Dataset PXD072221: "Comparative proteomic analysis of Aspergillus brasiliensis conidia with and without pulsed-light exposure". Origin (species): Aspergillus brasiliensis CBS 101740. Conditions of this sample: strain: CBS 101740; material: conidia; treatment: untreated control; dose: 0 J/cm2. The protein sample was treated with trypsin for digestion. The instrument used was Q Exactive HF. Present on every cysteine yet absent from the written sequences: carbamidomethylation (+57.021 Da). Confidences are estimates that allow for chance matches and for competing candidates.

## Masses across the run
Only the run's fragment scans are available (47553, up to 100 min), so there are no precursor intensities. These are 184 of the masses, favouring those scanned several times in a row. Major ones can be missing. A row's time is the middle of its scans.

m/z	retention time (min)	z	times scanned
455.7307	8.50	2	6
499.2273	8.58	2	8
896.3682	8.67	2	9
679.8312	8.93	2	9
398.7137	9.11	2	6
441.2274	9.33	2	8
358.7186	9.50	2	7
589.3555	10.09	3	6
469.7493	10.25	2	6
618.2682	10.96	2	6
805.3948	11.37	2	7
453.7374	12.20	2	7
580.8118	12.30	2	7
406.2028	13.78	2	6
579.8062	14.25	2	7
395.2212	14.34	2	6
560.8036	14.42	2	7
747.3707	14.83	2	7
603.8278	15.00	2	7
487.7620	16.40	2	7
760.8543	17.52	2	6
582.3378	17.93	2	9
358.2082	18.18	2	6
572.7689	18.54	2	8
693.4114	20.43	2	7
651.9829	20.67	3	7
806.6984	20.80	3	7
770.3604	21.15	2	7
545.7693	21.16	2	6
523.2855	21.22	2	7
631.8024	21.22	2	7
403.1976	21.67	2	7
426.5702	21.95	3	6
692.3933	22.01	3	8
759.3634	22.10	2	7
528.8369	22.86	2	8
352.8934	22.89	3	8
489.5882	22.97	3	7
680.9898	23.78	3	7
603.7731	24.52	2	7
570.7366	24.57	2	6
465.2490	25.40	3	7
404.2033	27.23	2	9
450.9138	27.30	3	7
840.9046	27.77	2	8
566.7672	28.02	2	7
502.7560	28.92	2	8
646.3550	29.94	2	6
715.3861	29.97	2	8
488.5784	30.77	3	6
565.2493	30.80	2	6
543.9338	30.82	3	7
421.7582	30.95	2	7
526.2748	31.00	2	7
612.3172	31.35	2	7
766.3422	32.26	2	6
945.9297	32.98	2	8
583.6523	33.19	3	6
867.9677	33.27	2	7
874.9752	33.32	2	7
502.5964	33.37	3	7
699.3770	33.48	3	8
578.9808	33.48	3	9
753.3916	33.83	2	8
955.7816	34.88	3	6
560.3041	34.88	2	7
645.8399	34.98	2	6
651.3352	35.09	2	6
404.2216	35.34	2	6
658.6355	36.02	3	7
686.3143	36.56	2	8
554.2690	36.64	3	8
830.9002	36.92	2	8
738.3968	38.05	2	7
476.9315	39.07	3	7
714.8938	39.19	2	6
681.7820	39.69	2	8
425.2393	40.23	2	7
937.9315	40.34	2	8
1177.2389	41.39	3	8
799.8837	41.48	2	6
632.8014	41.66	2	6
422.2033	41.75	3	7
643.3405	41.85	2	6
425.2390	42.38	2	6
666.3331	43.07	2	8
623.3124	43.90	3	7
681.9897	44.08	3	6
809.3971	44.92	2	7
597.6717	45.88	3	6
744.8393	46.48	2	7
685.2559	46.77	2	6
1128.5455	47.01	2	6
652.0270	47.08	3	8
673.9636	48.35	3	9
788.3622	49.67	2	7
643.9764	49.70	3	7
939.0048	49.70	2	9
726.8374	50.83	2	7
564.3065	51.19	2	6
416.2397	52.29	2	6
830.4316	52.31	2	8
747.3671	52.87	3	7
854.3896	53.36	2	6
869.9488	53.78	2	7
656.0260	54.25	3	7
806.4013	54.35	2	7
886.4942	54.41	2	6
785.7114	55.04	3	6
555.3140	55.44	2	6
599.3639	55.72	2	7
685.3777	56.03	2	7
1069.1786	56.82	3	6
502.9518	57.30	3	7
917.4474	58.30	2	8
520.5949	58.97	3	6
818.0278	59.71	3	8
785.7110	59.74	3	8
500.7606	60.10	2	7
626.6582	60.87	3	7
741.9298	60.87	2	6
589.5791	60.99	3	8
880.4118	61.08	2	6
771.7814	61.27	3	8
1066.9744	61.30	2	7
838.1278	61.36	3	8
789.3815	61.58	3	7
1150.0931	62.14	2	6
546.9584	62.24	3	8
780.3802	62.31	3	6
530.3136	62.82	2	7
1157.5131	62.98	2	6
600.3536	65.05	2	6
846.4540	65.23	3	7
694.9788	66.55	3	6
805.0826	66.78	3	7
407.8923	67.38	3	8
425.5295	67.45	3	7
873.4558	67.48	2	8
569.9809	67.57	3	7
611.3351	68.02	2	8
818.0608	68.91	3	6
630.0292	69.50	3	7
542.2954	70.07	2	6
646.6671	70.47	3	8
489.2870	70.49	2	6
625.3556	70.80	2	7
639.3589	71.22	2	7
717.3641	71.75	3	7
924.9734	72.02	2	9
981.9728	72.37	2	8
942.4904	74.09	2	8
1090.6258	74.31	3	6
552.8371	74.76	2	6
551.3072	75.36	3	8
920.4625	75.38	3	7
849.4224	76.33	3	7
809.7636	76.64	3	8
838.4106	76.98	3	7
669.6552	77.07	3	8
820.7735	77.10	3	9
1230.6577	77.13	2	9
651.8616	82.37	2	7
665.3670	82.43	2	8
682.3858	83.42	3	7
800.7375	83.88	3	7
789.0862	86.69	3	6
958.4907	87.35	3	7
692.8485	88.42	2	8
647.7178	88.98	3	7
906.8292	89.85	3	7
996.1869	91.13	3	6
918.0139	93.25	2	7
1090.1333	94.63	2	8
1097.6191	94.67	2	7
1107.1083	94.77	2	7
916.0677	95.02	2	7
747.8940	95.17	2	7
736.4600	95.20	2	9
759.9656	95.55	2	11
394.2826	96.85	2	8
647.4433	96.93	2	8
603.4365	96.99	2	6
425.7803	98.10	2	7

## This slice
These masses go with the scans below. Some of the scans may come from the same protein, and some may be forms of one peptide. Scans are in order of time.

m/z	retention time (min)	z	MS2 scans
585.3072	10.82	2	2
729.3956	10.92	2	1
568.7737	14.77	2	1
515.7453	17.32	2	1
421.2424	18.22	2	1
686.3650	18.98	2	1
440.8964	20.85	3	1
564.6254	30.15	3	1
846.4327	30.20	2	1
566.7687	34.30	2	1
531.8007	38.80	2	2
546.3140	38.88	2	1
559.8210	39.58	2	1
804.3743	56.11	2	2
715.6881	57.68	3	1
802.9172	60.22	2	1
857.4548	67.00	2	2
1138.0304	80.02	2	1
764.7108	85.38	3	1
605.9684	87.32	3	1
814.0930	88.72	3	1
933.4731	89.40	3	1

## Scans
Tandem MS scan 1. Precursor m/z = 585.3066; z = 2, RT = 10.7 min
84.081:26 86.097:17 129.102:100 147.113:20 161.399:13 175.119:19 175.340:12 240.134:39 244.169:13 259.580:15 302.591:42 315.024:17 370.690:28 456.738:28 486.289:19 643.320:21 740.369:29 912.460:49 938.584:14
Candidate peptides: {"KEPEAEPEIK": "90%"}
From: Reticulon-like protein (ASPBRDRAFT_73790, A0A1L9UNV0)
Interpreted peaks:
147.113,y1
486.289,y4
912.460,y8
456.738,y8^2+
129.102,y1-H2O
240.134,b2-H2O
84.081,imm. K-NH3
86.097,imm. L/I

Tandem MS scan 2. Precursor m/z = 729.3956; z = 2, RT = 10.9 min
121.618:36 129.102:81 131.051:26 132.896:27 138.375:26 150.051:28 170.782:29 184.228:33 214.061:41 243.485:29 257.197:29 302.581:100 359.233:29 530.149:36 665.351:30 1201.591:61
Candidate peptides: {"KKPEEVVAVEDSK": "60%", "another sequence or form": "40%"}
From: HAD superfamily hydrolase (ASPBRDRAFT_78135, A0A1L9U8F8), if the peptide is right
Interpreted peaks:
1201.591,y11
665.351,y12^2+
257.197,b2
129.102,y1-H2O

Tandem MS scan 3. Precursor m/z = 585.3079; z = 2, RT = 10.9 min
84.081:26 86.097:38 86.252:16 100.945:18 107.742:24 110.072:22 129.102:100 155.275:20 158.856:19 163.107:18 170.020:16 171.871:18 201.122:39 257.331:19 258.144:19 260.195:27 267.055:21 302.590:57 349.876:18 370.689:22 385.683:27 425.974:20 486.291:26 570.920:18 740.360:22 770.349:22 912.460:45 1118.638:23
Candidate peptides: {"KEPEAEPEIK": "90%"}
From: Reticulon-like protein (ASPBRDRAFT_73790, A0A1L9UNV0)
Interpreted peaks:
260.195,y2
486.291,y4
912.460,y8
258.144,b2
129.102,y1-H2O
84.081,imm. K-NH3
86.097,imm. L/I

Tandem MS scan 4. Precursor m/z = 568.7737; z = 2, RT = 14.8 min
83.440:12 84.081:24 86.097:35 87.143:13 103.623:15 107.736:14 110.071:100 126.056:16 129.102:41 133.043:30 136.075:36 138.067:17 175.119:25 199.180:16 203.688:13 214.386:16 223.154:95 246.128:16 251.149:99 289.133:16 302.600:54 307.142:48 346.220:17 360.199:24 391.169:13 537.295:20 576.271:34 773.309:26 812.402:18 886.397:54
Candidate peptides: {"HLISESYCK": "90%"}
From: Eukaryotic translation initiation factor 3 subunit E (INT6, A0A1L9UX28)
Interpreted peaks:
307.142,y2
773.309,y6
886.397,y7
251.149,b2
129.102,y1-H2O
289.133,y2-H2O
346.220,b3-H2O
812.402,b7-H2O
223.154,a2
84.081,imm. K-NH3
86.097,imm. L/I
110.071,imm. H
133.043,imm. C(cam)
136.075,imm. Y

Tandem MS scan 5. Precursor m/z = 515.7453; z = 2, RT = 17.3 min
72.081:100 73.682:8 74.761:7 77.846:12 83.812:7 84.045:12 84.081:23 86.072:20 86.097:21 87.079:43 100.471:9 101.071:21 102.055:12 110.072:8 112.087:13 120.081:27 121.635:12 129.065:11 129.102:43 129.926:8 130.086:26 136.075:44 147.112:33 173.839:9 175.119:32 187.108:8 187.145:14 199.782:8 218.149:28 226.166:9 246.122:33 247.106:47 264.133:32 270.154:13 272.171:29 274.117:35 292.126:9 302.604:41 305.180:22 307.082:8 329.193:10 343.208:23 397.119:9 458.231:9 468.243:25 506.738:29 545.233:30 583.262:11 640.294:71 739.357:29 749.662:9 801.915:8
Candidate peptides: {"QYVGDYSAK": "99%"}
From: Reticulon-like protein (ASPBRDRAFT_73790, A0A1L9UNV0)
Interpreted peaks:
147.112,y1
218.149,y2
305.180,y3
468.243,y4
583.262,y5
640.294,y6
739.357,y7
292.126,b2
129.102,y1-H2O
130.086,y1-NH3
274.117,b2-H2O
545.233,b5-H2O
101.071,a1
264.133,a2
506.738,prec-H2O^2+
72.081,imm. V
84.045,imm. Q-NH3
84.081,imm. K-NH3
136.075,imm. Y

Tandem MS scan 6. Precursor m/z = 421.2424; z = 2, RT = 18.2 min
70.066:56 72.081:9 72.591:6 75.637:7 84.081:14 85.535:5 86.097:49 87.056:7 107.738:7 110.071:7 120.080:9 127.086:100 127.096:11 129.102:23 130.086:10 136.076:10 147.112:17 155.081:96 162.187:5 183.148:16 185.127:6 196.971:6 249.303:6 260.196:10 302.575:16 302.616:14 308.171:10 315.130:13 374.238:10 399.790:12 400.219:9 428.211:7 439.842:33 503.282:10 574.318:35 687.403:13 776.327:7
Candidate peptides: {"GPIAENIK": "99%"}
From: Reticulon-like protein (ASPBRDRAFT_73790, A0A1L9UNV0)
Interpreted peaks:
147.112,y1
260.196,y2
374.238,y3
503.282,y4
574.318,y5
687.403,y6
155.081,b2
129.102,y1-H2O
130.086,y1-NH3
127.086,a2
185.127,internal IA
315.130,internal AEN
428.211,internal IAEN
70.066,imm. P
84.081,imm. K-NH3
86.097,imm. L/I
87.056,imm. N

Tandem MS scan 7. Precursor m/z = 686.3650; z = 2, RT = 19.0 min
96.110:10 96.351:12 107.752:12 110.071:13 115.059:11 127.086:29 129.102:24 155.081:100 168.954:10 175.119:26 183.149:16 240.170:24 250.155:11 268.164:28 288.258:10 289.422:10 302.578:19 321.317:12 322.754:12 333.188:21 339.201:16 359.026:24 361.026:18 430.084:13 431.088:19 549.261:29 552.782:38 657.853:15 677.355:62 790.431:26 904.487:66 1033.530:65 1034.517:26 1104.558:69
Compared with scan 6, the neutral mass is about 530.25 Da heavier. Recurring here: scan 6's b2. Shifted by that mass: scan 6's y1 to 677.355 (y6 here), y2 to 790.431 (y7 here), y3 to 904.487 (y8 here), y4 to 1033.530 (y9 here), y5 to 1104.558 (y10 here).
Candidate peptides: {"GPIAENIKSEASR": "99%"}
From: Reticulon-like protein (ASPBRDRAFT_73790, A0A1L9UNV0)
Interpreted peaks:
175.119,y1
333.188,y3
549.261,y5
677.355,y6
790.431,y7
904.487,y8
1033.530,y9
1104.558,y10
552.782,y10^2+
657.853,y12^2+
155.081,b2
268.164,b3
339.201,b4
250.155,b3-H2O
127.086,a2
240.170,a3

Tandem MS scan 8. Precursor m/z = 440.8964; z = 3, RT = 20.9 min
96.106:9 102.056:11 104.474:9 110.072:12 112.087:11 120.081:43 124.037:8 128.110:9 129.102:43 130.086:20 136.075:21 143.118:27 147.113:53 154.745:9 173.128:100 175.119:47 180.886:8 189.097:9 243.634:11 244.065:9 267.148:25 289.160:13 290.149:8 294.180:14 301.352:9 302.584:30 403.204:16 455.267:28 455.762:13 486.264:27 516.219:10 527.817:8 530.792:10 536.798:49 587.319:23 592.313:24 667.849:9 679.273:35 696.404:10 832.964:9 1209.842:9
Candidate peptides: {"M[Oxidation]TYGRPLPVDR": "99%"}
From: Proteasome subunit alpha type (ASPBRDRAFT_132236, A0A1L9UC06)
Interpreted peaks:
175.119,y1
290.149,y2
486.264,y4
243.634,y4^2+
696.404,y6
455.267,y8^2+
536.798,y9^2+
587.319,y10^2+
112.087,imm. R-NH3
136.075,imm. Y

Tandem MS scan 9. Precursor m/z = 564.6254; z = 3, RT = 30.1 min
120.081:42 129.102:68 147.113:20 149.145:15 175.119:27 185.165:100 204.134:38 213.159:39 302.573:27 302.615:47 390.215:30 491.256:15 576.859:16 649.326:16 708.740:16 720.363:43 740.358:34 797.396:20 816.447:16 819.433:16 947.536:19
Candidate peptides: {"VLSTDNDKVASATWGK": "99%"}
From: Eukaryotic translation initiation factor 3 subunit E (INT6, A0A1L9UX28)
Interpreted peaks:
147.113,y1
204.134,y2
390.215,y3
491.256,y4
649.326,y6
720.363,y7
819.433,y8
947.536,y9
740.358,y14^2+
213.159,b2
129.102,y1-H2O
185.165,a2

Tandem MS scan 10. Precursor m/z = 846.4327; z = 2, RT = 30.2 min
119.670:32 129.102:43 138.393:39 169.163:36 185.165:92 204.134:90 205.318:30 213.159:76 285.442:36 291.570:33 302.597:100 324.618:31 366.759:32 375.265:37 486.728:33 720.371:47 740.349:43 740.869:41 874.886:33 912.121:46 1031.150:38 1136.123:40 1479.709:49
Same neutral mass as scan 9, at another charge and at about the same time. Shared peaks include scan 9's b2, y2, y7 and y14^2+.
Candidate peptides: {"VLSTDNDKVASATWGK": "60%", "another sequence or form": "40%"}
From: Eukaryotic translation initiation factor 3 subunit E (INT6, A0A1L9UX28), if the peptide is right
Interpreted peaks:
204.134,y2
720.371,y7
1479.709,y14
740.349,y14^2+
213.159,b2
129.102,y1-H2O
185.165,a2

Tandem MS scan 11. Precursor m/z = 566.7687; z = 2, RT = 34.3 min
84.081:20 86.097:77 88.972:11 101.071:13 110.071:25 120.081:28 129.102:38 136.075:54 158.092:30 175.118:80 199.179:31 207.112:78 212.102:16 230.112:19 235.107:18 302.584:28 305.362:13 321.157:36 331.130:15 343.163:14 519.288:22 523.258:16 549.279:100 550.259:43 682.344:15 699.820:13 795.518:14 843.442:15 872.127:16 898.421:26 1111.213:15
Candidate peptides: {"SFDTYGVTSR": "80%", "another sequence or form": "20%"}
From: Transglycosylase SLT domain-containing protein (ASPBRDRAFT_132513, A0A1L9UC49), if the peptide is right
Interpreted peaks:
175.118,y1
519.288,y5
682.344,y6
898.421,y8
235.107,b2
158.092,y1-NH3
207.112,a2
120.081,imm. F
136.075,imm. Y

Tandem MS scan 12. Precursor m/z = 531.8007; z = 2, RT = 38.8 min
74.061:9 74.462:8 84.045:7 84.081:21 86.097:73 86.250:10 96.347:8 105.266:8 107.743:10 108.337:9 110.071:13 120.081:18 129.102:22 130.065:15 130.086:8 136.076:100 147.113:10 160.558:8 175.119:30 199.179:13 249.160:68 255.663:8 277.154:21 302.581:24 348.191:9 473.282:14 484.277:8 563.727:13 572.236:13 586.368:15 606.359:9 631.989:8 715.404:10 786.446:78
Candidate peptides: {"YIAELAVQR": "99%"}
From: 3'(2'),5'-bisphosphate nucleotidase (ASPBRDRAFT_50824, A0A1L9V278)
Interpreted peaks:
175.119,y1
473.282,y4
586.368,y5
715.404,y6
786.446,y7
277.154,b2
348.191,b3
249.160,a2
84.045,imm. E-H2O
86.097,imm. L/I
136.076,imm. Y

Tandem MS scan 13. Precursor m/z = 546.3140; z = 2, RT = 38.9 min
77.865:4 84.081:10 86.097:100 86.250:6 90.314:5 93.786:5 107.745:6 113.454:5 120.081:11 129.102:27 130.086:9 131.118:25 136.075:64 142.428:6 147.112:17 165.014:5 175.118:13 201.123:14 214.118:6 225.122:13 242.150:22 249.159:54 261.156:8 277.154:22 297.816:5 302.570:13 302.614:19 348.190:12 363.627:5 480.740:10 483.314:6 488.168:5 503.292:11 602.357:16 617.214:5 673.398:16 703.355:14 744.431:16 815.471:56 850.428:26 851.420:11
Candidate peptides: {"YLAAAVITNR": "99%"}
From: Eukaryotic translation initiation factor 3 subunit E (INT6, A0A1L9UX28)
Interpreted peaks:
175.118,y1
503.292,y4
602.357,y5
673.398,y6
744.431,y7
815.471,y8
277.154,b2
348.190,b3
249.159,a2
214.118,internal AAA
242.150,internal AAV
86.097,imm. L/I
136.075,imm. Y

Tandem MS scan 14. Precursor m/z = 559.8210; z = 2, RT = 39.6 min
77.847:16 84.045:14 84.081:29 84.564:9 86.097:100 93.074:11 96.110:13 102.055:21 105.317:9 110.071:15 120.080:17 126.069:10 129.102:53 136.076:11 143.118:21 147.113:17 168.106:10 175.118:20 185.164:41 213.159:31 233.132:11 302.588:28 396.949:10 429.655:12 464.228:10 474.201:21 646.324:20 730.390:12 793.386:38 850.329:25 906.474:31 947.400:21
Candidate peptides: {"VLIFNQQTR": "75%", "another sequence or form": "25%"}
From: Folylpolyglutamate synthase (ASPBRDRAFT_44181, A0A1L9UI20), if the peptide is right
Interpreted peaks:
175.118,y1
646.324,y5
793.386,y6
906.474,y7
213.159,b2
185.164,a2
84.045,imm. Q-NH3
86.097,imm. L/I
120.080,imm. F

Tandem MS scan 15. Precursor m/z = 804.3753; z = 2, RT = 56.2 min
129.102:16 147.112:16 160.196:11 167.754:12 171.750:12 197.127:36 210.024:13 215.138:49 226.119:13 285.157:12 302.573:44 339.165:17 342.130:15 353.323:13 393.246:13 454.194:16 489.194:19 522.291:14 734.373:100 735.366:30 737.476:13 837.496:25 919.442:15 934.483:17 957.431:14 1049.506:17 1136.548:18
Candidate peptides: {"EINDSDSIPDEFVK": "99%"}
From: Eukaryotic translation initiation factor 3 subunit E (INT6, A0A1L9UX28)
Interpreted peaks:
147.112,y1
393.246,y3
522.291,y4
734.373,y6
934.483,y8
1049.506,y9
1136.548,y10
129.102,y1-H2O
339.165,b3-H2O
454.194,b4-H2O
215.138,a2
342.130,internal PDE
489.194,internal PDEF

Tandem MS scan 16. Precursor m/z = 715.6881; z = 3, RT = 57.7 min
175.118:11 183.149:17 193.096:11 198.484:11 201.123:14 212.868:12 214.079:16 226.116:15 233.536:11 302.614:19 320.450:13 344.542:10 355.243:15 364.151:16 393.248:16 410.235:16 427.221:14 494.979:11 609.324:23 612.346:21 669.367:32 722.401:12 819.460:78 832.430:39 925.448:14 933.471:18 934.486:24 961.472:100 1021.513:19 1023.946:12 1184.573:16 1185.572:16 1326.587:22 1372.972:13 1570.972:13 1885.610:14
Candidate peptides: {"VVRQEGYEYSDPITDFVK": "99%"}
From: Eukaryotic translation initiation factor 3 subunit E (INT6, A0A1L9UX28)
Interpreted peaks:
393.248,y3
609.324,y5
722.401,y6
819.460,y7
410.235,y7^2+
934.486,y8
1021.513,y9
1184.573,y10
355.243,b3
612.346,b5
669.367,b6
832.430,b7
961.472,b8
1326.587,b11
933.471,a8
364.151,internal TDF
427.221,internal DPIT
1185.572,y10 M+1

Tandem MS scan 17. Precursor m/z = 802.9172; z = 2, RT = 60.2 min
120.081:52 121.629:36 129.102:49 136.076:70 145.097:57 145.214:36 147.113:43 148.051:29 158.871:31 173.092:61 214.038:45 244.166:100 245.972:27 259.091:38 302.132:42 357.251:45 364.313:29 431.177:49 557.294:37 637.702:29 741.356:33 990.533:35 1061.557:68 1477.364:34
Candidate peptides: {"TAEEIANQYDLLPK": "90%"}
From: Eukaryotic translation initiation factor 3 subunit E (INT6, A0A1L9UX28)
Interpreted peaks:
147.113,y1
244.166,y2
357.251,y3
990.533,y8
1061.557,y9
173.092,b2
302.132,b3
431.177,b4
129.102,y1-H2O
145.097,a2
259.091,internal EE
136.076,imm. Y

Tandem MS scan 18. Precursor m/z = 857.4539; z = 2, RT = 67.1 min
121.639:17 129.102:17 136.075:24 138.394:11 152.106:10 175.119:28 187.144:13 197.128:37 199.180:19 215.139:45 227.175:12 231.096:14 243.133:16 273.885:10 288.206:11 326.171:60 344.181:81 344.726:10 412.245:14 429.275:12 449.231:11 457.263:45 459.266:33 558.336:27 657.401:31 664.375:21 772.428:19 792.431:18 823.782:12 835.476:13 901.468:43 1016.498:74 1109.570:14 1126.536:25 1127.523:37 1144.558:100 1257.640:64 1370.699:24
Candidate peptides: {"ITELLQDEDVVGNLR": "99%"}
From: Eukaryotic translation initiation factor 3 subunit E (INT6, A0A1L9UX28)
Interpreted peaks:
175.119,y1
459.266,y4
558.336,y5
657.401,y6
772.428,y7
901.468,y8
1016.498,y9
1144.558,y10
1257.640,y11
215.139,b2
344.181,b3
457.263,b4
1126.536,y10-H2O
1127.523,y10-NH3
197.128,b2-H2O
326.171,b3-H2O
187.144,a2
199.180,internal LL-CO
227.175,internal LL
231.096,internal TE
243.133,internal EL

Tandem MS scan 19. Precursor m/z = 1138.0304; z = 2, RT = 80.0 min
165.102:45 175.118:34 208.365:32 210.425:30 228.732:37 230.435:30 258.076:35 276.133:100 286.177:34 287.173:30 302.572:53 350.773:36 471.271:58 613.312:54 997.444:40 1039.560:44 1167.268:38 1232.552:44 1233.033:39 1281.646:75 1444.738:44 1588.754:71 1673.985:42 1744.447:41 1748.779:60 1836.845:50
Candidate peptides: {"FQYSCGSYGNAAELLYQFR with an M+1 precursor": "90%"}
From: Eukaryotic translation initiation factor 3 subunit E (INT6, A0A1L9UX28)
Interpreted peaks:
175.118,y1
613.312,y4
1039.560,y8
1281.646,y11
1444.738,y12
1588.754,y14
1748.779,y15
276.133,b2

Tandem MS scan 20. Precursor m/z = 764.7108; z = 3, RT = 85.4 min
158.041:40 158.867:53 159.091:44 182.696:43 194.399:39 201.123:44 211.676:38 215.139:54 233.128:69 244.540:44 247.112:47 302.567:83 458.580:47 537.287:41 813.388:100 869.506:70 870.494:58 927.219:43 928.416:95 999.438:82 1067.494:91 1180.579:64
Candidate peptides: {"ISVGTEHIDDIIADFEQSFR": "90%"}
From: O-acetylhomoserine (Thiol)-lyase (ASPBRDRAFT_45595, A0A1L9UCD5)
Interpreted peaks:
537.287,y4
813.388,y6
928.416,y7
999.438,y8
201.123,b2
1067.494,b10
1180.579,b11

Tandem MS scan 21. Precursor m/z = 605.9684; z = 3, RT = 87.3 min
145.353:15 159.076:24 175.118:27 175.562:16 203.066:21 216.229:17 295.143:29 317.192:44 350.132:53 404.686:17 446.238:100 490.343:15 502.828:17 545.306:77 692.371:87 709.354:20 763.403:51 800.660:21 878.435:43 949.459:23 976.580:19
Candidate peptides: {"SDFFLVSAADAFVEAAR": "99%"}
From: Eukaryotic translation initiation factor 3 subunit E (INT6, A0A1L9UX28)
Interpreted peaks:
175.118,y1
317.192,y3
446.238,y4
545.306,y5
692.371,y6
763.403,y7
878.435,y8
949.459,y9
203.066,b2
350.132,b3
709.354,b6
159.076,internal SA
295.143,internal FF

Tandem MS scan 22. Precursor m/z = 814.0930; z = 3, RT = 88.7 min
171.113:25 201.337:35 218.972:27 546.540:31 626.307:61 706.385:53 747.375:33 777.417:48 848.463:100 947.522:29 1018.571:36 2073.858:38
Candidate peptides: {"LGLAGDFQYTNAAVAVAAAAEFLR with an M+1 precursor": "85%", "another sequence or form": "15%"}
From: Folylpolyglutamate synthase (ASPBRDRAFT_44181, A0A1L9UI20)
Interpreted peaks:
706.385,y6
777.417,y7
848.463,y8
947.522,y9
1018.571,y10
171.113,b2

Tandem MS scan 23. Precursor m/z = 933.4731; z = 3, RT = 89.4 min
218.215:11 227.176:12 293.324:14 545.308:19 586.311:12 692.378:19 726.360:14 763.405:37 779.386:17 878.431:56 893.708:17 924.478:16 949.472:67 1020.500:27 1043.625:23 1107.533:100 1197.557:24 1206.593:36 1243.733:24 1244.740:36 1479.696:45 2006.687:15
Relative to scan 21, this peptide measures about 982.51 Da heavier. Shared peaks include scan 21's y5, y6, y7, y8 and y9.
Candidate peptides: {"LGEAEDVLRSDFFLVSAADAFVEAAR": "90%"}
From: Eukaryotic translation initiation factor 3 subunit E (INT6, A0A1L9UX28)
Interpreted peaks:
545.308,y5
692.378,y6
763.405,y7
878.431,y8
949.472,y9
1020.500,y10
1107.533,y11
1206.593,y12
1479.696,b13

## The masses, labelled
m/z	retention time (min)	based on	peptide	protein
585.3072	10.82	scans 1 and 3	KEPEAEPEIK	Reticulon-like protein (A0A1L9UNV0)
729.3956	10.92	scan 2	KKPEEVVAVEDSK (uncertain)	HAD superfamily hydrolase (A0A1L9U8F8), if the peptide is right
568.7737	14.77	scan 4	HLISESYCK	INT6
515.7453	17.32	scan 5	QYVGDYSAK	Reticulon-like protein (A0A1L9UNV0)
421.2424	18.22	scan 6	GPIAENIK	Reticulon-like protein (A0A1L9UNV0)
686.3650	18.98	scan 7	GPIAENIKSEASR	Reticulon-like protein (A0A1L9UNV0)
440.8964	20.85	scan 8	M[Oxidation]TYGRPLPVDR	Proteasome subunit alpha type (A0A1L9UC06)
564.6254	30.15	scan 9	VLSTDNDKVASATWGK	INT6
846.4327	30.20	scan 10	VLSTDNDKVASATWGK (uncertain)	INT6, if the peptide is right
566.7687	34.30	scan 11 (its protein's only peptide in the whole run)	SFDTYGVTSR (uncertain)	Transglycosylase SLT domain-containing protein (A0A1L9UC49), if the peptide is right (rests on one peptide)
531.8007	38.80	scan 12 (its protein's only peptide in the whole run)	YIAELAVQR	3'(2'),5'-bisphosphate nucleotidase (A0A1L9V278) (rests on one peptide)
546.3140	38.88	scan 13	YLAAAVITNR	INT6
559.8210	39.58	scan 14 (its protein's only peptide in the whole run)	VLIFNQQTR (uncertain)	Folylpolyglutamate synthase (A0A1L9UI20), if the peptide is right (rests on one peptide)
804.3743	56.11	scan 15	EINDSDSIPDEFVK	INT6
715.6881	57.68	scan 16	VVRQEGYEYSDPITDFVK	INT6
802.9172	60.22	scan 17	TAEEIANQYDLLPK	INT6
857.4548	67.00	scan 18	ITELLQDEDVVGNLR	INT6
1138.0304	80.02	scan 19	FQYSCGSYGNAAELLYQFR with an M+1 precursor	INT6
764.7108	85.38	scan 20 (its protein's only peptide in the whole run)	ISVGTEHIDDIIADFEQSFR	O-acetylhomoserine (Thiol)-lyase (A0A1L9UCD5) (rests on one peptide)
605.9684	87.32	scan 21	SDFFLVSAADAFVEAAR	INT6
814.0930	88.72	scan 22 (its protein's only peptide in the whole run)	LGLAGDFQYTNAAVAVAAAAEFLR with an M+1 precursor	Folylpolyglutamate synthase (A0A1L9UI20) (rests on one peptide)
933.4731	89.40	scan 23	LGEAEDVLRSDFFLVSAADAFVEAAR	INT6

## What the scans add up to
- Scans 1, 3, 5, 6 and 7: 4 peptides of Reticulon-like protein (ASPBRDRAFT_73790, A0A1L9UNV0). These scans cover residues 18-30, 247-255 and 278-287 of its 325 residues.
- Scans 4, 9, 13, 15, 16, 17, 18, 19, 21 and 23: 10 peptides of Eukaryotic translation initiation factor 3 subunit E (INT6, A0A1L9UX28). These scans cover residues 23-36, 86-99, 118-132, 162-196, 279-288, 308-325 and 340-374 of its 467 residues. Scan 10 may belong here too.